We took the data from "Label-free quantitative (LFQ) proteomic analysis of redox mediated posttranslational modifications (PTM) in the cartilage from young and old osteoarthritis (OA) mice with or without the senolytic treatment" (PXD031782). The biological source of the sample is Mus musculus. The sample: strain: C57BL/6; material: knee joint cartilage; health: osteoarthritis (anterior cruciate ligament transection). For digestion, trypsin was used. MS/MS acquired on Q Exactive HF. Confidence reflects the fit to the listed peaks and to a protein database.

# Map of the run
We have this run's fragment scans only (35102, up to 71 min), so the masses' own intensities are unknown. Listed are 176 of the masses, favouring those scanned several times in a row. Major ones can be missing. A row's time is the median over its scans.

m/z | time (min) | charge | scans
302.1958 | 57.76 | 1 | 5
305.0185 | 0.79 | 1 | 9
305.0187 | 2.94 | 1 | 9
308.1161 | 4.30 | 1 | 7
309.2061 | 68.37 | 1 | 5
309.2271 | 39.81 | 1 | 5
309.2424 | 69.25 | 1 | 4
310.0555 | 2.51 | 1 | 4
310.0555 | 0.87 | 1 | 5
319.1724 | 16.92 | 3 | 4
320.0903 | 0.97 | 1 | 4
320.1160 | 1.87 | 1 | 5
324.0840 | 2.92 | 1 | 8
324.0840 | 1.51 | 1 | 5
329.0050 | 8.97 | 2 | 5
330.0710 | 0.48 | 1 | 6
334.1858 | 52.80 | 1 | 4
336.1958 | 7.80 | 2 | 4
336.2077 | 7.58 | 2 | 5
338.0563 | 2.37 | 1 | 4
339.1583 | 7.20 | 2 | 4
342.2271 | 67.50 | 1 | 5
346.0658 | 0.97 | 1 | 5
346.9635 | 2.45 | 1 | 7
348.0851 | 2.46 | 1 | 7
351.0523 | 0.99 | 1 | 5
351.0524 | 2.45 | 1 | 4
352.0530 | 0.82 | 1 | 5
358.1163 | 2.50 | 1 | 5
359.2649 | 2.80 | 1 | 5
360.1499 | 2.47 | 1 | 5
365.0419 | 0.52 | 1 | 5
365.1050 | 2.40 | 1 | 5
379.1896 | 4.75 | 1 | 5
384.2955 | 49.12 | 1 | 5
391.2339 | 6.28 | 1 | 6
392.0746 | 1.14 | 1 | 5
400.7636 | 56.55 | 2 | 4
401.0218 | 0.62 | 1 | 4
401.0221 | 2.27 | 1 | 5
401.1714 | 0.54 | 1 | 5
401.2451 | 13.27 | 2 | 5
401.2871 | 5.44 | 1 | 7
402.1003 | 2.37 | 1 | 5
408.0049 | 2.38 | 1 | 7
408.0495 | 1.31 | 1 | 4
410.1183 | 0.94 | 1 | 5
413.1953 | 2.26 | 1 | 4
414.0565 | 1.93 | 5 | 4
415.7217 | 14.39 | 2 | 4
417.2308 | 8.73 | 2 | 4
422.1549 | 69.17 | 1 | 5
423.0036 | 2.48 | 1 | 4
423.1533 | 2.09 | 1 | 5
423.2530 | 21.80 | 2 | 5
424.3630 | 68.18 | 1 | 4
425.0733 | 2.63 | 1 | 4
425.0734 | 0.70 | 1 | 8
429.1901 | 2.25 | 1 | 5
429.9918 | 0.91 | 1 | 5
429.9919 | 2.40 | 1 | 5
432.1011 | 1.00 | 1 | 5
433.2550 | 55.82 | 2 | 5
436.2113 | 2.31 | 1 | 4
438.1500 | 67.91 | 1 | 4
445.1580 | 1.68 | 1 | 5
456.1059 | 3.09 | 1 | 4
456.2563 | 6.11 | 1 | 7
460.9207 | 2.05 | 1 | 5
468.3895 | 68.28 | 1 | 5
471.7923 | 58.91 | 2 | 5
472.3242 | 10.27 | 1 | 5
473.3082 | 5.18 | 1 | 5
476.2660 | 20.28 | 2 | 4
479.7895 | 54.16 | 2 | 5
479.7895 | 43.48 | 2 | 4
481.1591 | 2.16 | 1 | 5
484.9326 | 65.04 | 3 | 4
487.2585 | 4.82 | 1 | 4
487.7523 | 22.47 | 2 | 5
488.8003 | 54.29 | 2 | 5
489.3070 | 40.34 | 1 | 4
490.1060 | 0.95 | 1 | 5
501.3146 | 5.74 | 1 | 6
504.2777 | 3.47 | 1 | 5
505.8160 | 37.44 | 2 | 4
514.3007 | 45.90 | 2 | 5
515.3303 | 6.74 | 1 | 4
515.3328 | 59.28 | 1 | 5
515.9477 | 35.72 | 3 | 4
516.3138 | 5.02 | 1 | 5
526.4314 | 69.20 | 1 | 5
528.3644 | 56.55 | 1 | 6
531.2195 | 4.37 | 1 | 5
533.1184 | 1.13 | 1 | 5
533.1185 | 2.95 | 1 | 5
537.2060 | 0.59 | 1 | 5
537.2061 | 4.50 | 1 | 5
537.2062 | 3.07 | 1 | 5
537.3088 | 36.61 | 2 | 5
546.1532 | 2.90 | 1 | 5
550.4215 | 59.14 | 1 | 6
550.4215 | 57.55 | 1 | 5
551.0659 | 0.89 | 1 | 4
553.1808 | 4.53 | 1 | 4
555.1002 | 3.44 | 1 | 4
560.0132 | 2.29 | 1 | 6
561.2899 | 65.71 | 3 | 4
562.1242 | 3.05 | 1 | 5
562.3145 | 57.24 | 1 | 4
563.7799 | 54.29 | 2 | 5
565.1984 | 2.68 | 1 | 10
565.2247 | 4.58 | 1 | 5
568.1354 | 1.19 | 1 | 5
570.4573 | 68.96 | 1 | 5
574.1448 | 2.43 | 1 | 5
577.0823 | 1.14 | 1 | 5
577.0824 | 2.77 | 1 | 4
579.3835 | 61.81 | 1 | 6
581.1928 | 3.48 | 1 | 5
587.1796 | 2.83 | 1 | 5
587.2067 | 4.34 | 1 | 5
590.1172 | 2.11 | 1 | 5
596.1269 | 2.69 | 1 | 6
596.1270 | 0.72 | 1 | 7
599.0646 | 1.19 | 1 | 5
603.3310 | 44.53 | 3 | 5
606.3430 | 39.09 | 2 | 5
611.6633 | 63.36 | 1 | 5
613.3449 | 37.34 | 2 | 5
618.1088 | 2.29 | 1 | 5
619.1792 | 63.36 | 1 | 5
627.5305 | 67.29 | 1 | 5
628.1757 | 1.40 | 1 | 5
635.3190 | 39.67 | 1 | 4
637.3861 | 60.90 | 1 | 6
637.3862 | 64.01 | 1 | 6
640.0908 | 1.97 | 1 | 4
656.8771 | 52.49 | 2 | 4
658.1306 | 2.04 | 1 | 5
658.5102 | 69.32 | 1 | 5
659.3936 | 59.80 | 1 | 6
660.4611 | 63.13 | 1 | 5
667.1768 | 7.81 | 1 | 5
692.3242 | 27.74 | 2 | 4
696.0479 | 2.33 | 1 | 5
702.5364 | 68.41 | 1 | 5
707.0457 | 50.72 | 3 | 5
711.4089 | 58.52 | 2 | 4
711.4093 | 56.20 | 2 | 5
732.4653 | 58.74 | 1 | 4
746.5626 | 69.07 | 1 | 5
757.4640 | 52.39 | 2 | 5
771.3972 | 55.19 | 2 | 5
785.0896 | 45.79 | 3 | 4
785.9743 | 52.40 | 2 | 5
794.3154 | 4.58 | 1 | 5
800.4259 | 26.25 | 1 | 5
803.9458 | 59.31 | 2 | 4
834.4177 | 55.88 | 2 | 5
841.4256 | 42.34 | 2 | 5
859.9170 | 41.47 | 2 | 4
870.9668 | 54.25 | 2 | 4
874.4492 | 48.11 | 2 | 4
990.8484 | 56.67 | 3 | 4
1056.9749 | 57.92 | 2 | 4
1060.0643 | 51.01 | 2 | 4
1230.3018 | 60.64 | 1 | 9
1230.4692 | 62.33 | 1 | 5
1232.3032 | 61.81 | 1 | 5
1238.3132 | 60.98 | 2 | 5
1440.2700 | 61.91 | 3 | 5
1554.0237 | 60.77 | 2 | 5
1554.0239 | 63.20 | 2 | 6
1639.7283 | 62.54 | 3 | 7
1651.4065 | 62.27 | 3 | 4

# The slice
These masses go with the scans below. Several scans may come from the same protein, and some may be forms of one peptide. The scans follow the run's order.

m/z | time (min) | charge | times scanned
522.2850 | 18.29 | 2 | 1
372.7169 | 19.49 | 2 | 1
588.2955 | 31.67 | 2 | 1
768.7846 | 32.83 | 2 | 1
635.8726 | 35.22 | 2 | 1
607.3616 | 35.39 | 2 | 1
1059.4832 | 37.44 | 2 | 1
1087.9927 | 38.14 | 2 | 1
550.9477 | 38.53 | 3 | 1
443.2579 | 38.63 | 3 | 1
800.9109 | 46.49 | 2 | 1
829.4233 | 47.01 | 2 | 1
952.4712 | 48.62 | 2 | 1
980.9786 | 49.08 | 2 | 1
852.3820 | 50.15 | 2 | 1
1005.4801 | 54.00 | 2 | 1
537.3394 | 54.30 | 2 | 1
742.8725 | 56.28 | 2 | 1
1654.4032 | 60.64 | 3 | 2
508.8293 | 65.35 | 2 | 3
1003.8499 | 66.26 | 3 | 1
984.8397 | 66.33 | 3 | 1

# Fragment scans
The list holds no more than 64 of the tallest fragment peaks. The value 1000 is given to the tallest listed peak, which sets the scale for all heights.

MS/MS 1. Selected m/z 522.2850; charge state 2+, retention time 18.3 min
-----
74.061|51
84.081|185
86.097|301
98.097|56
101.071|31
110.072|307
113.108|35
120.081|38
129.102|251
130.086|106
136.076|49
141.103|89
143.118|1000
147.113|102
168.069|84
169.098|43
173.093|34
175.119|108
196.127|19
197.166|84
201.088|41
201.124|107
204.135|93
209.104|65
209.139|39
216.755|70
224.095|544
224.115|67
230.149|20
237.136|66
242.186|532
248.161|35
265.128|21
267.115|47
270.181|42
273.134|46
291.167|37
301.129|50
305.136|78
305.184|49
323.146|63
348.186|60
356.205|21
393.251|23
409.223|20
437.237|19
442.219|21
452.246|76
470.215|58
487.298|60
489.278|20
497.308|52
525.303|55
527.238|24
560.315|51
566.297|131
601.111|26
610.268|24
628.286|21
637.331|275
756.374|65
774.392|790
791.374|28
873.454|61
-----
Peak labels: 147.113 is y1 +K, 248.161 is y2 +T, 305.184 is y3 +G, 452.246 is y4 +F, 566.297 is y5 +N, 637.331 is y6 +A, 774.392 is y7 +H, 873.454 is y8 +V, 437.237 is y8++, 270.181 is b2 +[Carbamidomethyl]-LV, 129.102 is y1-H2O, 130.086 is y1-NH3, 230.149 is y2-H2O, 756.374 is y7-H2O, 143.118 is a1, 242.186 is a2, 209.104 is int HA, 209.139 is int VH-CO, 237.136 is int VH, 323.146 is int HAN, 470.215 is int HANF, 74.061 is imm(T), 84.081 is imm(K-NH3), 86.097 is imm(L/I), 110.072 is imm(H), 120.081 is imm(F)
Sequence: [Carbamidomethyl]-LVHANFGTK 85%
Source protein: Transferrin receptor protein 1 (Tfrc, Q62351)

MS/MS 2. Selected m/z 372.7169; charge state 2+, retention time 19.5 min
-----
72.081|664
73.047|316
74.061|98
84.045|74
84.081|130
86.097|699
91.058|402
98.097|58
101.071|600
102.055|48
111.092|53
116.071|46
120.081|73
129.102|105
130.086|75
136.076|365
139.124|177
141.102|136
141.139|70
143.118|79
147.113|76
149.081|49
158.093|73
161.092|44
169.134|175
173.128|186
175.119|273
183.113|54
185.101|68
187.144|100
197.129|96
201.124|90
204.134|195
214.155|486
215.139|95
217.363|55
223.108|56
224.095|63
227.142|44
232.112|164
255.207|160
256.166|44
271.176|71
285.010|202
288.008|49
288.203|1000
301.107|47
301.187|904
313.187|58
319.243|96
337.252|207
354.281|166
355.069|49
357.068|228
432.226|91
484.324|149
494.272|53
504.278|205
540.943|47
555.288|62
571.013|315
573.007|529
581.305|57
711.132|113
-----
Peak labels: nothing assigned
Sequence: none found

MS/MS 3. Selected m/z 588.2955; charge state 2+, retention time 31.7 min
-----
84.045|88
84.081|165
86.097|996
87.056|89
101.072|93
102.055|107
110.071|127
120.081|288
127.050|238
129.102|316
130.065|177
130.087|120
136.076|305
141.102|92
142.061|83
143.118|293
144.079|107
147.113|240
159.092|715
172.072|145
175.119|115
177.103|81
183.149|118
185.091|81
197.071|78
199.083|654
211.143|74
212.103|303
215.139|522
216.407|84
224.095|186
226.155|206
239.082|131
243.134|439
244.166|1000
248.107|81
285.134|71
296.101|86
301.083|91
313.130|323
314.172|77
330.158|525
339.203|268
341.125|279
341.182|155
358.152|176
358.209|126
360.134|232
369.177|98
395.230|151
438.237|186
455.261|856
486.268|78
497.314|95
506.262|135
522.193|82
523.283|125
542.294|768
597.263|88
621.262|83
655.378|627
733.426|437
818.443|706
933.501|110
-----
Peak labels: 147.113 is y1 +K, 244.166 is y2 +P, 358.209 is y3 +N, 455.261 is y4 +P, 542.294 is y5 +S, 655.378 is y6 +I, 818.443 is y7 +Y, 172.072 is b1 +[Carbamidomethyl]-N, 358.152 is b2 +W, 129.102 is y1-H2O, 130.087 is y1-NH3, 226.155 is y2-H2O, 341.182 is y3-NH3, 438.237 is y4-NH3, 341.125 is b2-NH3, 144.079 is a1, 330.158 is a2, 185.091 is int SP, 212.103 is int PN, 84.081 is imm(K-NH3), 86.097 is imm(L/I), 87.056 is imm(N), 136.076 is imm(Y), 159.092 is imm(W)
Sequence: [Carbamidomethyl]-NWYISPNPK 85%
Source protein: Collagen alpha-1(I) chain (Col1a1, P11087)

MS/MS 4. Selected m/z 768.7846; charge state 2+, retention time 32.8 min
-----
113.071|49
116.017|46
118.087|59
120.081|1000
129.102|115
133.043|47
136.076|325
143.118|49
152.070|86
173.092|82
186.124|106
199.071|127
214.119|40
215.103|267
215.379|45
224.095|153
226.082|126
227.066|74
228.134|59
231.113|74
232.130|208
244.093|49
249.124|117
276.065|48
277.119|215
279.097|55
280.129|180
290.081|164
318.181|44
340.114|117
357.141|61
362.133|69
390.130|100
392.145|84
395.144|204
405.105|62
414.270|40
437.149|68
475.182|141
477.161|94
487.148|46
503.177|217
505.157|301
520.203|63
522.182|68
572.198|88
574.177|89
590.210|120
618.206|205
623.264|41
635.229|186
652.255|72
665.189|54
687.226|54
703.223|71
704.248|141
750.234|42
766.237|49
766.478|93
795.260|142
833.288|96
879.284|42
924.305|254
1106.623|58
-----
Peak labels: nothing assigned
Sequence: not identified

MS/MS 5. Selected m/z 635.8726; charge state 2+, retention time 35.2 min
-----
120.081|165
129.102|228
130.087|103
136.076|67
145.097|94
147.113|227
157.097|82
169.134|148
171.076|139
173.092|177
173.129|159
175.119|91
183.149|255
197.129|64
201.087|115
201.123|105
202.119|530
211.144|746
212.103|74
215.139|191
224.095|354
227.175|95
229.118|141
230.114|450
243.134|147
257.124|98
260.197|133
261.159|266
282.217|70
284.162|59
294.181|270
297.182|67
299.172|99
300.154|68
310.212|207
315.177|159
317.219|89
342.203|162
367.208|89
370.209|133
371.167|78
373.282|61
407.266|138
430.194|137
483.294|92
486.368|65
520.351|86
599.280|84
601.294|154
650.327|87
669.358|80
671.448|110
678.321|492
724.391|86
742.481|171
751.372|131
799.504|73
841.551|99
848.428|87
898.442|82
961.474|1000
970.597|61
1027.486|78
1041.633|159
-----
Peak labels: 147.113 is y1 +K, 260.197 is y2 +I, 373.282 is y3 +I, 486.368 is y4 +L, 671.448 is y6 +GQ, 742.481 is y7 +A, 841.551 is y8 +V, 970.597 is y9 +E, 1041.633 is y10 +A, 230.114 is b2 +[Carbamidomethyl]-TA, 430.194 is b4 +AE, 129.102 is y1-H2O, 130.087 is y1-NH3, 212.103 is b2-H2O, 202.119 is a2, 257.124 is int AGQ, 299.172 is int GQL, 300.154 is int AEV, 370.209 is int AGQL
Sequence: [Carbamidomethyl]-TAAEVAGQLIIK 65%
Source protein: Transferrin receptor protein 1 (Tfrc, Q62351), if the peptide is right

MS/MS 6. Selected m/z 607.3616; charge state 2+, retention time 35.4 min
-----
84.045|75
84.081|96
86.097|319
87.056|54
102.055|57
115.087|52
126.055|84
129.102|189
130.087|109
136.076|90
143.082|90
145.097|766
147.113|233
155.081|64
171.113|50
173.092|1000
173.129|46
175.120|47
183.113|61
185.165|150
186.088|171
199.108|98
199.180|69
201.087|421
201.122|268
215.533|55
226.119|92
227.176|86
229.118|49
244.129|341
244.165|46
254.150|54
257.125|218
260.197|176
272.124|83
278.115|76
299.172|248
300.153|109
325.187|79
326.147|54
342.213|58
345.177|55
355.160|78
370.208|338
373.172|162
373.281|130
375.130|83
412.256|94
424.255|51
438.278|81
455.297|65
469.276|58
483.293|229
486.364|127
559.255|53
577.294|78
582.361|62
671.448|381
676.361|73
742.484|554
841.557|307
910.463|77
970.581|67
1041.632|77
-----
Peak labels: 147.113 is y1 +K, 260.197 is y2 +I, 373.281 is y3 +I, 486.364 is y4 +L, 671.448 is y6 +GQ, 742.484 is y7 +A, 841.557 is y8 +V, 1041.632 is y10 +AE, 173.092 is b2 +TA, 244.129 is b3 +A, 373.172 is b4 +E, 129.102 is y1-H2O, 130.087 is y1-NH3, 155.081 is b2-H2O, 226.119 is b3-H2O, 355.160 is b4-H2O, 145.097 is a2, 345.177 is a4, 115.087 is int AA-CO, 143.082 is int AA, 171.113 is int VA, 186.088 is int GQ, 199.180 is int LI-CO, 201.087 is int AE, 201.122 is int EV-CO, 227.176 is int LI, 229.118 is int EV, 257.125 is int AGQ, 272.124 is int AAE, 299.172 is int GQL, 370.208 is int AGQL, 412.256 is int GQLI, 84.045 is imm(E-H2O), 84.081 is imm(K-NH3), 86.097 is imm(L/I), 102.055 is imm(E)
Sequence: TAAEVAGQLIIK 99%
Source protein: Transferrin receptor protein 1 (Tfrc, Q62351)

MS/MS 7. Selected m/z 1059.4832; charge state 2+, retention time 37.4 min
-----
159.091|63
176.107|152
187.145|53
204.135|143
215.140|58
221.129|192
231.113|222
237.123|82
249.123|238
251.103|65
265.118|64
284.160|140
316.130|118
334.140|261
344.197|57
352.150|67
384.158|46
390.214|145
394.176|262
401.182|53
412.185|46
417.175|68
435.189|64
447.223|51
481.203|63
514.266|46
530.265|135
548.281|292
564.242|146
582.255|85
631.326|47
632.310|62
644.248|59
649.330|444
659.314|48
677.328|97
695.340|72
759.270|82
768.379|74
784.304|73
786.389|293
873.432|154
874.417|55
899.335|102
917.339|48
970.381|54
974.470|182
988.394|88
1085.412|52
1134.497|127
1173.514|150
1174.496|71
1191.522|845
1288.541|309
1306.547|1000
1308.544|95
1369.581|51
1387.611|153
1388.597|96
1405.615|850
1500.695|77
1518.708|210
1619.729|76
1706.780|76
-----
Peak labels: 204.135 is y2 +GK, 390.214 is y3 +W, 548.281 is y5 +GT, 649.330 is y6 +T, 786.389 is y7 +H, 974.470 is y9 +TS, 1134.497 is y10 +C[Carbamidomethyl], 1191.522 is y11 +G, 1306.547 is y12 +D, 1405.615 is y13 +V, 1518.708 is y14 +L, 1706.780 is y16 +ST, 249.123 is b2 +FT, 412.185 is b3 +Y, 631.326 is y6-H2O, 632.310 is y6-NH3, 768.379 is y7-H2O, 1173.514 is y11-H2O, 1174.496 is y11-NH3, 1288.541 is y12-H2O, 1387.611 is y13-H2O, 1388.597 is y13-NH3, 1500.695 is y14-H2O, 231.113 is b2-H2O, 394.176 is b3-H2O, 481.203 is b4-H2O, 582.255 is b5-H2O, 695.340 is b6-H2O, 221.129 is a2, 187.145 is int TL-CO, 215.140 is int TL, 237.123 is int TY-CO, 251.103 is int YS, 265.118 is int TY, 334.140 is int TYS-H2O, 352.150 is int TYS, 159.091 is imm(W)
Sequence: FTYSTLVDGC[Carbamidomethyl]TSHTGTWGK 99%
Source protein: Collagen alpha-1(I) chain (Col1a1, P11087)

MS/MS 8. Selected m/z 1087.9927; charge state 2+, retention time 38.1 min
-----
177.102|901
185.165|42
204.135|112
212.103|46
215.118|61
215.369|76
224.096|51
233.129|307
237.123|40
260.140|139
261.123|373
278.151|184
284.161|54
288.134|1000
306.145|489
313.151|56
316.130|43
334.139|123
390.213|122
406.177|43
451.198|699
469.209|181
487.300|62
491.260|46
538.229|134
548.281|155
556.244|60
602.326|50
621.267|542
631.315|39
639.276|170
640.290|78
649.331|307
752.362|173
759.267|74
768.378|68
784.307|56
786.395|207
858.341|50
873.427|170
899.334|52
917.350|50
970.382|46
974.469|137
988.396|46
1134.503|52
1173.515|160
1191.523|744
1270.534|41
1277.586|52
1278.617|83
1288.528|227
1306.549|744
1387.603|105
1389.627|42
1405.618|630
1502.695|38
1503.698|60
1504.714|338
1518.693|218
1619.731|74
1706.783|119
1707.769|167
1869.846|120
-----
Against scan 7, the neutral mass is about 57.02 Da heavier. Shared peaks include scan 7's y7, y9, y10, y11, y12, y13, y14 and y16. Moved by the same mass: scan 7's b2 to 306.145, b3 to 469.209.
Peak labels: 204.135 is y2 +GK, 390.213 is y3 +W, 491.260 is y4 +T, 548.281 is y5 +G, 649.331 is y6 +T, 786.395 is y7 +H, 873.427 is y8 +S, 974.469 is y9 +T, 1134.503 is y10 +C[Carbamidomethyl], 1191.523 is y11 +G, 1306.549 is y12 +D, 1405.618 is y13 +V, 1518.693 is y14 +L, 1706.783 is y16 +ST, 1869.846 is y17 +Y, 306.145 is b2 +[Carbamidomethyl]-FT, 469.209 is b3 +Y, 556.244 is b4 +S, 631.315 is y6-H2O, 768.378 is y7-H2O, 1173.515 is y11-H2O, 1288.528 is y12-H2O, 1387.603 is y13-H2O, 288.134 is b2-H2O, 451.198 is b3-H2O, 538.229 is b4-H2O, 639.276 is b5-H2O, 752.362 is b6-H2O, 177.102 is a1, 278.151 is a2
Sequence: [Carbamidomethyl]-FTYSTLVDGC[Carbamidomethyl]TSHTGTWGK 75%
Source protein: Collagen alpha-1(I) chain (Col1a1, P11087), if the peptide is right

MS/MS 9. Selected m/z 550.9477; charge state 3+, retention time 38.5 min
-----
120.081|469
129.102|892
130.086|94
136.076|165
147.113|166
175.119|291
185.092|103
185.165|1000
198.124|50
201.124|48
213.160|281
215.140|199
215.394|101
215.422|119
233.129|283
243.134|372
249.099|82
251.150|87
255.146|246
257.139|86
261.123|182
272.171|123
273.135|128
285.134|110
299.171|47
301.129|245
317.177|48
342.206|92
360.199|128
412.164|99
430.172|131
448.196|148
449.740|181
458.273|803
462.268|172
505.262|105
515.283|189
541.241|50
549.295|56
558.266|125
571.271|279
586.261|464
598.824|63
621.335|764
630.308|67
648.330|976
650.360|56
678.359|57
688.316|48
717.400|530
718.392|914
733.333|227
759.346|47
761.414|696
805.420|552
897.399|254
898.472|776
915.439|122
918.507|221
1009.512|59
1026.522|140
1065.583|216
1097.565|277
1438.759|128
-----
Peak labels: 175.119 is y1 +R, 272.171 is y2 +P, 458.273 is y4 +VS, 621.335 is y5 +Y, 718.392 is y6 +P, 805.420 is y7 +S, 918.507 is y8 +L, 1065.583 is y9 +F, 586.261 is b4, 733.333 is b5 +F, 255.146 is y2-NH3, 915.439 is b7-H2O, 129.102 is a1, 558.266 is a4, 412.164 is int EYH-H2O, 430.172 is int EYH, 448.196 is int YHF, 120.081 is imm(F), 136.076 is imm(Y)
Sequence: [Carbamidomethyl]-VEYHFLSPYVSPR 60% or VEYH[Carbamidomethyl]FLSPYVSPR 10%
Too few site-determining ions to place the modification firmly.
Source protein: Transferrin receptor protein 1 (Tfrc, Q62351), if the peptide is right

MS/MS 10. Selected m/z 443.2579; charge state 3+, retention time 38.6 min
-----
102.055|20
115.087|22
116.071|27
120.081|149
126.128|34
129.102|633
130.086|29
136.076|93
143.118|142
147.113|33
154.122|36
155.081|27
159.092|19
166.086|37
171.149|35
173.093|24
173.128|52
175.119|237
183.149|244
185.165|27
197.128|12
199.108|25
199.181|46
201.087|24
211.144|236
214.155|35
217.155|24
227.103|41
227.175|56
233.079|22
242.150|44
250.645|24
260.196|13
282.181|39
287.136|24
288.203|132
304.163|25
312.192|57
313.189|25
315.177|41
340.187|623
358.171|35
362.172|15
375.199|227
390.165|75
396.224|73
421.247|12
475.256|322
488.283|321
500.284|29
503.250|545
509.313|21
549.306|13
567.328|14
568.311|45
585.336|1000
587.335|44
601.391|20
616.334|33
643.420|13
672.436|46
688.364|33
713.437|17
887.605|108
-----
Peak labels: 175.119 is y1 +R, 288.203 is y2 +L, 500.284 is y4 +PD, 250.645 is y4++, 688.364 is y6 +TS, 242.150 is b2 +[Carbamidomethyl]-IA, 313.189 is b3 +A, 396.224 is b4-H2O, 509.313 is b5-H2O, 143.118 is a1, 214.155 is a2
Sequence: [Carbamidomethyl]-IAATILTSPDLR 40%
Source protein: Aspartate aminotransferase, mitochondrial (Got2, P05202), if the peptide is right

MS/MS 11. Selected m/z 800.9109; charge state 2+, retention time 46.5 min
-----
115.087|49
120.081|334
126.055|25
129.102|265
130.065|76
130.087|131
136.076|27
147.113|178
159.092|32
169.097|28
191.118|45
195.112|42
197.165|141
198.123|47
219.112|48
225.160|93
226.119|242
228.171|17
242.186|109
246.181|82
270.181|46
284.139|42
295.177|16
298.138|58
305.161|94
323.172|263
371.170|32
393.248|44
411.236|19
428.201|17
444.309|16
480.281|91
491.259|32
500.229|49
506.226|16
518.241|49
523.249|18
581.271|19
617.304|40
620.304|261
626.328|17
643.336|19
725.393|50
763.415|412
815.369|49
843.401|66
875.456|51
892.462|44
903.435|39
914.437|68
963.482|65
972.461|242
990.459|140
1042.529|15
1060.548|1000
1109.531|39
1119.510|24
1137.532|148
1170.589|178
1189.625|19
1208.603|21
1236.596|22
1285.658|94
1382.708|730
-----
Peak labels: 147.113 is y1 +K, 246.181 is y2 +V, 393.248 is y3 +F, 480.281 is y4 +S, 763.415 is y6 +PW, 892.462 is y7 +E, 963.482 is y8 +A, 1060.548 is y9 +P, 1285.658 is y11 +PQ, 643.336 is y11++, 1382.708 is y12 +P, 219.112 is b2 +FA, 129.102 is y1-H2O, 130.087 is y1-NH3, 228.171 is y2-H2O, 1042.529 is y9-H2O, 1170.589 is y10-H2O, 191.118 is a2, 169.097 is int AP, 195.112 is int PP, 198.123 is int PQ-CO, 226.119 is int PQ, 284.139 is int PW, 298.138 is int PAE, 323.172 is int PPQ, 371.170 is int PWS, 491.259 is int PPQPA, 518.241 is int PWSF, 523.249 is int PQPAE, 581.271 is int PAEPW, 617.304 is int PWSFV, 620.304 is int PPQPAE, 120.081 is imm(F), 159.092 is imm(W)
Sequence: FAPPQPAEPWSFVK 99%
Source protein: Carboxylesterase 1C (Ces1c, P23953) (or a close relative)

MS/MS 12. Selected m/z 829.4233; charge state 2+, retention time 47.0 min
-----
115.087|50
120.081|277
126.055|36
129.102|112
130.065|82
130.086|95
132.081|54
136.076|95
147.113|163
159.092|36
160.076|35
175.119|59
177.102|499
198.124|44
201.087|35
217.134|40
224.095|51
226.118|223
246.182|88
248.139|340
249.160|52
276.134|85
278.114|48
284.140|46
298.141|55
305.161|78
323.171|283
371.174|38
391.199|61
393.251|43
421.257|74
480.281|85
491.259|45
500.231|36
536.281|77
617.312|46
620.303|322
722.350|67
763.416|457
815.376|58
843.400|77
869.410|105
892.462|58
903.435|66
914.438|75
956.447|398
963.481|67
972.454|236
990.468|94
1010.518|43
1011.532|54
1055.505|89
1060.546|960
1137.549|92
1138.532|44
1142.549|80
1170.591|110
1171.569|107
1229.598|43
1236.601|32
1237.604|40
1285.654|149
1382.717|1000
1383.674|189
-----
Against scan 11, this peptide measures about 57.02 Da heavier. Recurring here: scan 11's y3, y4, y6, y7, y8, y9, y11 and y12. Shifted by that mass: that scan's b2 to 276.134.
Peak labels: 147.113 is y1 +K, 246.182 is y2 +V, 393.251 is y3 +F, 480.281 is y4 +S, 763.416 is y6 +PW, 892.462 is y7 +E, 963.481 is y8 +A, 1060.546 is y9 +P, 1285.654 is y11 +PQ, 1382.717 is y12 +P, 276.134 is b2 +[Carbamidomethyl]-FA, 129.102 is y1-H2O, 130.086 is y1-NH3, 1170.591 is y10-H2O, 1171.569 is y10-NH3, 177.102 is a1, 248.139 is a2, 198.124 is int PQ-CO, 201.087 is int AE, 226.118 is int PQ, 284.140 is int PW, 298.141 is int PAE, 323.171 is int PPQ, 371.174 is int PWS, 491.259 is int PPQPA, 617.312 is int PWSFV, 620.303 is int PPQPAE, 120.081 is imm(F), 159.092 is imm(W)
Sequence: [Carbamidomethyl]-FAPPQPAEPWSFVK 70%
Source protein: Carboxylesterase 1C (Ces1c, P23953) (or a close relative), if the peptide is right

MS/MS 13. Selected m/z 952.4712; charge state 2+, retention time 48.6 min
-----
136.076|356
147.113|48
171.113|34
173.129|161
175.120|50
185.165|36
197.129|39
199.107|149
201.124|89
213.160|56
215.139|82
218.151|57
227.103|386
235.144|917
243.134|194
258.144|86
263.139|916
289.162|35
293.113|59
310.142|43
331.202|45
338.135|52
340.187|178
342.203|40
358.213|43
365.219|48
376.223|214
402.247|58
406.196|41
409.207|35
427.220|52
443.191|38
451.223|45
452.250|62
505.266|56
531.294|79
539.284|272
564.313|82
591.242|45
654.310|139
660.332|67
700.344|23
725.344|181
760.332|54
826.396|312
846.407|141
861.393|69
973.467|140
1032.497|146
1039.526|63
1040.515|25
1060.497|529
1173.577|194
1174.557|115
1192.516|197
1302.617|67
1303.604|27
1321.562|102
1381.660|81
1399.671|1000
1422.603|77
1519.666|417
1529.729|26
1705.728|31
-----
Peak labels: 147.113 is y1 +K, 218.151 is y2 +A, 365.219 is y3 +F, 452.250 is y4 +S, 539.284 is y5 +S, 654.310 is y6 +D, 725.344 is y7 +A, 826.396 is y8 +T, 973.467 is y9 +F, 1060.497 is y10 +S, 1173.577 is y11 +I, 1302.617 is y12 +E, 1399.671 is y13 +P, 700.344 is y13++, 263.139 is b2 +YV, 376.223 is b3 +L, 505.266 is b4 +E, 201.124 is y2-NH3, 1381.660 is y13-H2O, 358.213 is b3-H2O, 235.144 is a2, 185.165 is int VL-CO, 199.107 is int EP-CO, 213.160 is int VL, 215.139 is int LE-CO, 227.103 is int EP, 243.134 is int LE, 340.187 is int LEP, 342.203 is int VLE, 427.220 is int PEIS, 136.076 is imm(Y)
Sequence: YVLEPEISFTADSSFAK 99%
Source protein: UDP-glucose:glycoprotein glucosyltransferase 1 (Uggt1, Q6P5E4)

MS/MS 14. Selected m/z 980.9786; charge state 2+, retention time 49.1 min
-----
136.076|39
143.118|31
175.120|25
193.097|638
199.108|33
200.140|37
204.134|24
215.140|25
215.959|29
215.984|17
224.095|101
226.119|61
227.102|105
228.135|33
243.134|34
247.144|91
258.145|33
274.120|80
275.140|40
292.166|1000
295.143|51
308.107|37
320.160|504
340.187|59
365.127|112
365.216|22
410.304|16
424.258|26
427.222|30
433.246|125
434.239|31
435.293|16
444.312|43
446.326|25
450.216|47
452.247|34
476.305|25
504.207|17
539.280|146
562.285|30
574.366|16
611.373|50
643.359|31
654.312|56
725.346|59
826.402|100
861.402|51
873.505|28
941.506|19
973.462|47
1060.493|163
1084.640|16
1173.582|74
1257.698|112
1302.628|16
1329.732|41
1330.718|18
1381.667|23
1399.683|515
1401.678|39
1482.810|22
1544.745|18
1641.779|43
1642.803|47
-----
Compared with scan 13, the neutral mass is about 57.01 Da heavier. The peaks in common include scan 13's y6, y7, y8, y9, y10, y11, y12 and y13. Moved by the same mass: scan 13's b2 to 320.160, b3 to 433.246, b4 to 562.285.
Peak labels: 365.216 is y3 +FAK, 452.247 is y4 +S, 539.280 is y5 +S, 654.312 is y6 +D, 725.346 is y7 +A, 826.402 is y8 +T, 973.462 is y9 +F, 1060.493 is y10 +S, 1173.582 is y11 +I, 1302.628 is y12 +E, 1399.683 is y13 +P, 1641.779 is y15 +LE, 320.160 is b2 +[Carbamidomethyl]-YV, 433.246 is b3 +L, 562.285 is b4 +E, 200.140 is y2-H2O, 434.239 is y4-H2O, 1381.667 is y13-H2O, 193.097 is a1, 292.166 is a2, 199.108 is int EP-CO, 215.140 is int LE-CO, 227.102 is int EP, 243.134 is int LE, 340.187 is int LEP, 136.076 is imm(Y)
Sequence: [Carbamidomethyl]-YVLEPEISFTADSSFAK 75%
Source protein: UDP-glucose:glycoprotein glucosyltransferase 1 (Uggt1, Q6P5E4), if the peptide is right

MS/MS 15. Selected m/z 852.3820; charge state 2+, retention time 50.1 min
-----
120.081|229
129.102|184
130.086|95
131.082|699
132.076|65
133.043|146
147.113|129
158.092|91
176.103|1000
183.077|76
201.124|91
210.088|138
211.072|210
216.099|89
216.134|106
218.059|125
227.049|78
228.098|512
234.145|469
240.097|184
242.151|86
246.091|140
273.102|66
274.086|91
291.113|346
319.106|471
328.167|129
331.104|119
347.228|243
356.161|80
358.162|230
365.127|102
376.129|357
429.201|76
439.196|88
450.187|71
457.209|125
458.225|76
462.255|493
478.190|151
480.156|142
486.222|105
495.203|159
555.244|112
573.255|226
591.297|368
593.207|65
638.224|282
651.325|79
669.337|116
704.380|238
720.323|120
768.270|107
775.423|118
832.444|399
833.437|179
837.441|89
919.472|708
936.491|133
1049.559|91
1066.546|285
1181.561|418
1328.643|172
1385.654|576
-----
Peak labels: 147.113 is y1 +K, 234.145 is y2 +S, 347.228 is y3 +I, 462.255 is y4 +D, 591.297 is y5 +E, 704.380 is y6 +L, 775.423 is y7 +A, 832.444 is y8 +G, 919.472 is y9 +S, 1066.546 is y10 +F, 1181.561 is y11 +D, 1328.643 is y12 +F, 1385.654 is y13 +G, 319.106 is b2 +[Carbamidomethyl]-TC[Carbamidomethyl], 376.129 is b3 +G, 638.224 is b5 +FD, 129.102 is y1-H2O, 130.086 is y1-NH3, 216.134 is y2-H2O, 131.082 is a1, 291.113 is a2, 201.124 is int IS, 216.099 is int SGA, 218.059 is int C[Carbamidomethyl]G, 242.151 is int GAL, 358.162 is int LED, 365.127 is int C[Carbamidomethyl]GF, 429.201 is int ALED, 480.156 is int C[Carbamidomethyl]GFD, 120.081 is imm(F), 133.043 is imm(C(cam))
Sequence: [Carbamidomethyl]-TC[Carbamidomethyl]GFDFSGALEDISK 85%
Source protein: Aspartate aminotransferase, mitochondrial (Got2, P05202)

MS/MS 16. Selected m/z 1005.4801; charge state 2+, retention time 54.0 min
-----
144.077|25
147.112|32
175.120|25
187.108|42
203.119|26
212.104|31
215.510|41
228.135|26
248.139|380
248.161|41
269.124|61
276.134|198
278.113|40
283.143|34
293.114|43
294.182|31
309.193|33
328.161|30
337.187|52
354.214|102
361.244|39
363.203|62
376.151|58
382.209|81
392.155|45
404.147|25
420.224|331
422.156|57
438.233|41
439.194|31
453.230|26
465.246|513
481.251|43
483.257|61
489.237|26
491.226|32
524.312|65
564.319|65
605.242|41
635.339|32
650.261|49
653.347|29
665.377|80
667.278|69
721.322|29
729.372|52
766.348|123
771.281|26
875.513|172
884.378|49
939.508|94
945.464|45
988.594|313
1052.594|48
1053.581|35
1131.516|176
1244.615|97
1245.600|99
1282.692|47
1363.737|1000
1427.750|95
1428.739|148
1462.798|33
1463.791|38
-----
Peak labels: 147.112 is y1 +K, 248.161 is y2 +T, 361.244 is y3 +I, 524.312 is y4 +Y, 653.347 is y5 +E, 945.464 is y7 +YE, 1131.516 is y9 +GE, 1244.615 is y10 +L, 729.372 is y12++ +NV, 276.134 is b2 +[Carbamidomethyl]-AF, 439.194 is b3 +Y, 667.278 is b5 +NN, 766.348 is b6 +V, 635.339 is y5-H2O, 650.261 is b5-NH3, 248.139 is a2, 328.161 is int NNV, 392.155 is int YNN, 404.147 is int EYE-H2O, 422.156 is int EYE, 491.226 is int YNNV
Sequence: [Carbamidomethyl]-AFYNNVLGEYEEYITK 75%
Source protein: Ornithine aminotransferase, mitochondrial (Oat, P29758), if the peptide is right

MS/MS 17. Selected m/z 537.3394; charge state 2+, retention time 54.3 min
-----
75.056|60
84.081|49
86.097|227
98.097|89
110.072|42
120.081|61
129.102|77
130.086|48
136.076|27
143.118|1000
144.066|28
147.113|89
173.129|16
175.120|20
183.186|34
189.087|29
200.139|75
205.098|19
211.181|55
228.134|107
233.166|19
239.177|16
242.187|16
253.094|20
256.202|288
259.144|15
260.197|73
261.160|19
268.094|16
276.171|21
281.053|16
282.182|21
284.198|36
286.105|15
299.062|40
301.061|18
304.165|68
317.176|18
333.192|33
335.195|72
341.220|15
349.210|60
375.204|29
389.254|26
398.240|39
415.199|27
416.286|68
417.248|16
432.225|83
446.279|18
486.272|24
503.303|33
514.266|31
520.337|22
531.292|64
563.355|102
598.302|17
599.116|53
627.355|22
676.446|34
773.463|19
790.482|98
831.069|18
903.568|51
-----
Peak labels: 147.113 is y1 +K, 260.197 is y2 +I, 416.286 is y4 +GV, 563.355 is y5 +F, 282.182 is y5++, 676.446 is y6 +I, 790.482 is y7 +N, 903.568 is y8 +L, 284.198 is b2 +[Carbamidomethyl]-IL, 398.240 is b3 +N, 129.102 is y1-H2O, 130.086 is y1-NH3, 242.187 is y2-H2O, 773.463 is y7-NH3, 143.118 is a1, 256.202 is a2, 200.139 is int LN-CO, 205.098 is int FG, 228.134 is int LN, 233.166 is int IF-CO, 261.160 is int IF, 304.165 is int FGV, 341.220 is int LNI, 375.204 is int NIF, 417.248 is int IFGV, 432.225 is int NIFG, 84.081 is imm(K-NH3), 86.097 is imm(L/I), 120.081 is imm(F)
Sequence: [Carbamidomethyl]-ILNIFGVIK 90%
Source protein: Transferrin receptor protein 1 (Tfrc, Q62351)

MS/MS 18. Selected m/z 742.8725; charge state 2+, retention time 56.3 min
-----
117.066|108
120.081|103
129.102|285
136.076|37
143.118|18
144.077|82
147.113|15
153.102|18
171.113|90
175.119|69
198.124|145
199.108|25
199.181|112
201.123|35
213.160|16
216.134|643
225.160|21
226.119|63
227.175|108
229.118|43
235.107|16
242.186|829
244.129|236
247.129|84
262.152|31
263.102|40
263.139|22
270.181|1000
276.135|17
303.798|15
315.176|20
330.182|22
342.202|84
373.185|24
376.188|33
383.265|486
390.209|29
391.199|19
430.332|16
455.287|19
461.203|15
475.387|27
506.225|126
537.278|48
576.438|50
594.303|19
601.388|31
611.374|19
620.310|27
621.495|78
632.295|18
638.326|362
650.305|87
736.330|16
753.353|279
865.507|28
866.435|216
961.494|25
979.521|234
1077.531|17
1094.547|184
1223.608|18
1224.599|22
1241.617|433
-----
Peak labels: 175.119 is y1 +R, 262.152 is y2 +S, 390.209 is y3 +Q, 537.278 is y4 +F, 638.326 is y5 +T, 753.353 is y6 +D, 866.435 is y7 +I, 979.521 is y8 +L, 1094.547 is y9 +D, 1241.617 is y10 +F, 244.129 is b2 +[Carbamidomethyl]-SV, 391.199 is b3 +F, 506.225 is b4 +D, 620.310 is y5-H2O, 736.330 is y6-NH3, 1224.599 is y10-NH3, 226.119 is b2-H2O, 373.185 is b3-H2O, 1077.531 is b9-H2O, 117.066 is a1, 216.134 is a2, 199.181 is int LI-CO, 201.123 is int DL-CO, 227.175 is int LI, 229.118 is int DL, 235.107 is int FD-CO, 263.102 is int FD, 276.135 is int FQ, 342.202 is int DLI, 376.188 is int FDL, 120.081 is imm(F)
Sequence: [Carbamidomethyl]-SVFDLIDTFQSR 65%
Source protein: Coiled-coil domain-containing protein 80 (Ccdc80, Q8R2G6), if the peptide is right

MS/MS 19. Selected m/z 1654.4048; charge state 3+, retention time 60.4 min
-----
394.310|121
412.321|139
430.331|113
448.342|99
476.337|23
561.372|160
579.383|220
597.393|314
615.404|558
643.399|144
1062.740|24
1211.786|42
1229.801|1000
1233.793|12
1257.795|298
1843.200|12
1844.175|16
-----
Peak labels: nothing assigned
Sequence: unassigned

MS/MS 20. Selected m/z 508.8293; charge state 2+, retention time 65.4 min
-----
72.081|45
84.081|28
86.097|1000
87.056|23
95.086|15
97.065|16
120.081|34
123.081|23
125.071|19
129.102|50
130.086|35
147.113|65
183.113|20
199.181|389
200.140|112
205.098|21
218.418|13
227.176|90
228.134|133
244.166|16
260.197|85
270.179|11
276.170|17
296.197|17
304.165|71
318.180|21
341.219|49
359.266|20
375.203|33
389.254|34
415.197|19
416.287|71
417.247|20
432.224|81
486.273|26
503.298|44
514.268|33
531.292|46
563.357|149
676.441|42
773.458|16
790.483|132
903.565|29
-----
Against scan 17, the neutral mass is about 57.02 Da lighter. The peaks in common include scan 17's y1, y2, y4, y5, y6, y7 and y8. Moved by the same mass: scan 17's b2 to 227.176, b3 to 341.219.
Peak labels: 147.113 is y1 +K, 260.197 is y2 +I, 359.266 is y3 +V, 416.287 is y4 +G, 563.357 is y5 +F, 676.441 is y6 +I, 790.483 is y7 +N, 903.565 is y8 +L, 227.176 is b2 +IL, 341.219 is b3 +N, 129.102 is y1-H2O, 130.086 is y1-NH3, 773.458 is y7-NH3, 199.181 is a2, 200.140 is int LN-CO, 205.098 is int FG, 228.134 is int LN, 270.179 is int GVI, 304.165 is int FGV, 318.180 is int IFG, 375.203 is int NIF, 417.247 is int IFGV, 432.224 is int NIFG, 72.081 is imm(V), 84.081 is imm(K-NH3), 86.097 is imm(L/I), 87.056 is imm(N), 120.081 is imm(F)
Sequence: ILNIFGVIK 99%
Source protein: Transferrin receptor protein 1 (Tfrc, Q62351)

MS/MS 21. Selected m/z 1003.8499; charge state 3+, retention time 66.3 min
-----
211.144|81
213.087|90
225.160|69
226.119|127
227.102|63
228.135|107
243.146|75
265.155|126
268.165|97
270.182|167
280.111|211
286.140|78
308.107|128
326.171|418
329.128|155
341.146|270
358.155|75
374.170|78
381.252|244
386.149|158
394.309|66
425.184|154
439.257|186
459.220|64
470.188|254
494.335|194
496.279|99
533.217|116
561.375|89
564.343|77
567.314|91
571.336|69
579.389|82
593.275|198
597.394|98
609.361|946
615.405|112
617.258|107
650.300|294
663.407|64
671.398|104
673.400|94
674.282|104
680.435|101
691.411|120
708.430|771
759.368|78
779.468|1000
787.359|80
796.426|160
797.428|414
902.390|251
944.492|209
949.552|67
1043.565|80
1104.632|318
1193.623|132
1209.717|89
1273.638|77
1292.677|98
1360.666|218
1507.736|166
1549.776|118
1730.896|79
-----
Peak labels: 265.155 is y2 +FV, 425.184 is y3 +C[Carbamidomethyl], 593.275 is y5 +PA, 650.300 is y6 +G, 268.165 is b2 +[Carbamidomethyl]-LP, 381.252 is b3 +I, 494.335 is b4 +I, 609.361 is b5 +D, 708.430 is b6 +V, 779.468 is b7 +A, 1104.632 is b10 +PLD, 680.435 is a6, 226.119 is int GAP, 286.140 is int DVA, 326.171 is int PLD, 329.128 is int PAC[Carbamidomethyl], 341.146 is int PDQ, 386.149 is int GPAC[Carbamidomethyl], 439.257 is int PIID, 470.188 is int PDQE, 496.279 is int PLDIG, 567.314 is int PLDIGA, 617.258 is int PDQEF, 674.282 is int PDQEFG
Sequence: [Carbamidomethyl]-LPIIDVAPLDIGAPDQEFGLDIGPAC[Carbamidomethyl]FV 40%
Source protein: Collagen alpha-1(I) chain (Col1a1, P11087), if the peptide is right

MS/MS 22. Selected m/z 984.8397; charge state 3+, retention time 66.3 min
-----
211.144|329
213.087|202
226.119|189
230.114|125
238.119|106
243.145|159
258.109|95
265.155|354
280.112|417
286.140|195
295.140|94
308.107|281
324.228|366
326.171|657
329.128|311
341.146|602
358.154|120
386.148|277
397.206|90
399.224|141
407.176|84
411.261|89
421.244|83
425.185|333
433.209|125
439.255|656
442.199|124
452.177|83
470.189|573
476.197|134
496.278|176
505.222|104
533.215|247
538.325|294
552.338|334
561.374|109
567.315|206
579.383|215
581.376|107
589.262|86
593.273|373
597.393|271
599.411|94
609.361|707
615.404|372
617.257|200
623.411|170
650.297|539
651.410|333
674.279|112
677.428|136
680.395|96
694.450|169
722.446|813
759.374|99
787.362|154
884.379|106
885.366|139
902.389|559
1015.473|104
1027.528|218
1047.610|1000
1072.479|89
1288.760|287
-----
Peak labels: 265.155 is y2 +FV, 425.185 is y3 +C[Carbamidomethyl], 593.273 is y5 +PA, 650.297 is y6 +G, 211.144 is b2 +LP, 324.228 is b3 +I, 552.338 is b5 +ID, 651.410 is b6 +V, 722.446 is b7 +A, 1047.610 is b10 +PLD, 1288.760 is b13 +IGA, 407.176 is y3-H2O, 623.411 is a6, 694.450 is a7, 226.119 is int GAP, 286.140 is int DVA, 326.171 is int PLD, 329.128 is int PAC[Carbamidomethyl], 341.146 is int PDQ, 386.148 is int GPAC[Carbamidomethyl], 397.206 is int APLD, 399.224 is int IDVA, 433.209 is int FGLD, 439.255 is int PIID, 470.189 is int PDQE, 476.197 is int PAC[Carbamidomethyl]F, 496.278 is int PLDIG, 538.325 is int PIIDV, 567.315 is int PLDIGA, 609.361 is int PIIDVA, 617.257 is int PDQEF, 674.279 is int PDQEFG
Sequence: LPIIDVAPLDIGAPDQEFGLDIGPAC[Carbamidomethyl]FV 90%
Source protein: Collagen alpha-1(I) chain (Col1a1, P11087)

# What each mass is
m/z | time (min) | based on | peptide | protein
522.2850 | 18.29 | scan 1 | [Carbamidomethyl]-LVHANFGTK | Tfrc
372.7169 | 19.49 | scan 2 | unknown | -
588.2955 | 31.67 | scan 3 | [Carbamidomethyl]-NWYISPNPK | Col1a1
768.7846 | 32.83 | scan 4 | unknown | -
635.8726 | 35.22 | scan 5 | [Carbamidomethyl]-TAAEVAGQLIIK (uncertain) | Tfrc, if the peptide is right
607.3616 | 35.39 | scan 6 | TAAEVAGQLIIK | Tfrc
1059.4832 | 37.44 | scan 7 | FTYSTLVDGC[Carbamidomethyl]TSHTGTWGK | Col1a1
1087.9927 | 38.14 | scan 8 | [Carbamidomethyl]-FTYSTLVDGC[Carbamidomethyl]TSHTGTWGK (uncertain) | Col1a1, if the peptide is right
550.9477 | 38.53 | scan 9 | [Carbamidomethyl]-VEYHFLSPYVSPR (uncertain) | Tfrc, if the peptide is right
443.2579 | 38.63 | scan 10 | [Carbamidomethyl]-IAATILTSPDLR (only a guess) | Got2, if the peptide is right
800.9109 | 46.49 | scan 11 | FAPPQPAEPWSFVK | Ces1c (or a close relative)
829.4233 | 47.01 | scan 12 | [Carbamidomethyl]-FAPPQPAEPWSFVK (uncertain) | Ces1c (or a close relative), if the peptide is right
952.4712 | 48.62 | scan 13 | YVLEPEISFTADSSFAK | Uggt1
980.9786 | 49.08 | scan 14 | [Carbamidomethyl]-YVLEPEISFTADSSFAK (uncertain) | Uggt1, if the peptide is right
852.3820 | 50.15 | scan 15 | [Carbamidomethyl]-TC[Carbamidomethyl]GFDFSGALEDISK | Got2
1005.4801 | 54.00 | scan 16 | [Carbamidomethyl]-AFYNNVLGEYEEYITK (uncertain) | Oat, if the peptide is right
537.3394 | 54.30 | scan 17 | [Carbamidomethyl]-ILNIFGVIK | Tfrc
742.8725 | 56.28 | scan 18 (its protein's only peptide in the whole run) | [Carbamidomethyl]-SVFDLIDTFQSR (uncertain) | Ccdc80, if the peptide is right (rests on one peptide)
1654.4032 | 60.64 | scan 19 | unknown | -
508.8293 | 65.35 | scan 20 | ILNIFGVIK | Tfrc
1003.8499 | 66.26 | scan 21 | [Carbamidomethyl]-LPIIDVAPLDIGAPDQEFGLDIGPAC[Carbamidomethyl]FV (only a guess) | Col1a1, if the peptide is right
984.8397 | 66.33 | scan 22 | LPIIDVAPLDIGAPDQEFGLDIGPAC[Carbamidomethyl]FV | Col1a1

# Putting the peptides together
- Scans 1, 6, 17 and 20: 3 peptides of Transferrin receptor protein 1 (Tfrc, Q62351). These scans cover residues 234-242, 388-396 and 592-603 of its 763 residues. Scans 5 and 9 may belong here too.
- Scans 3, 7 and 22: 3 peptides of Collagen alpha-1(I) chain (Col1a1, P11087). These scans cover residues 1300-1308, 1395-1413 and 1426-1453 of its 1453 residues. Scans 8 and 21 may belong here too.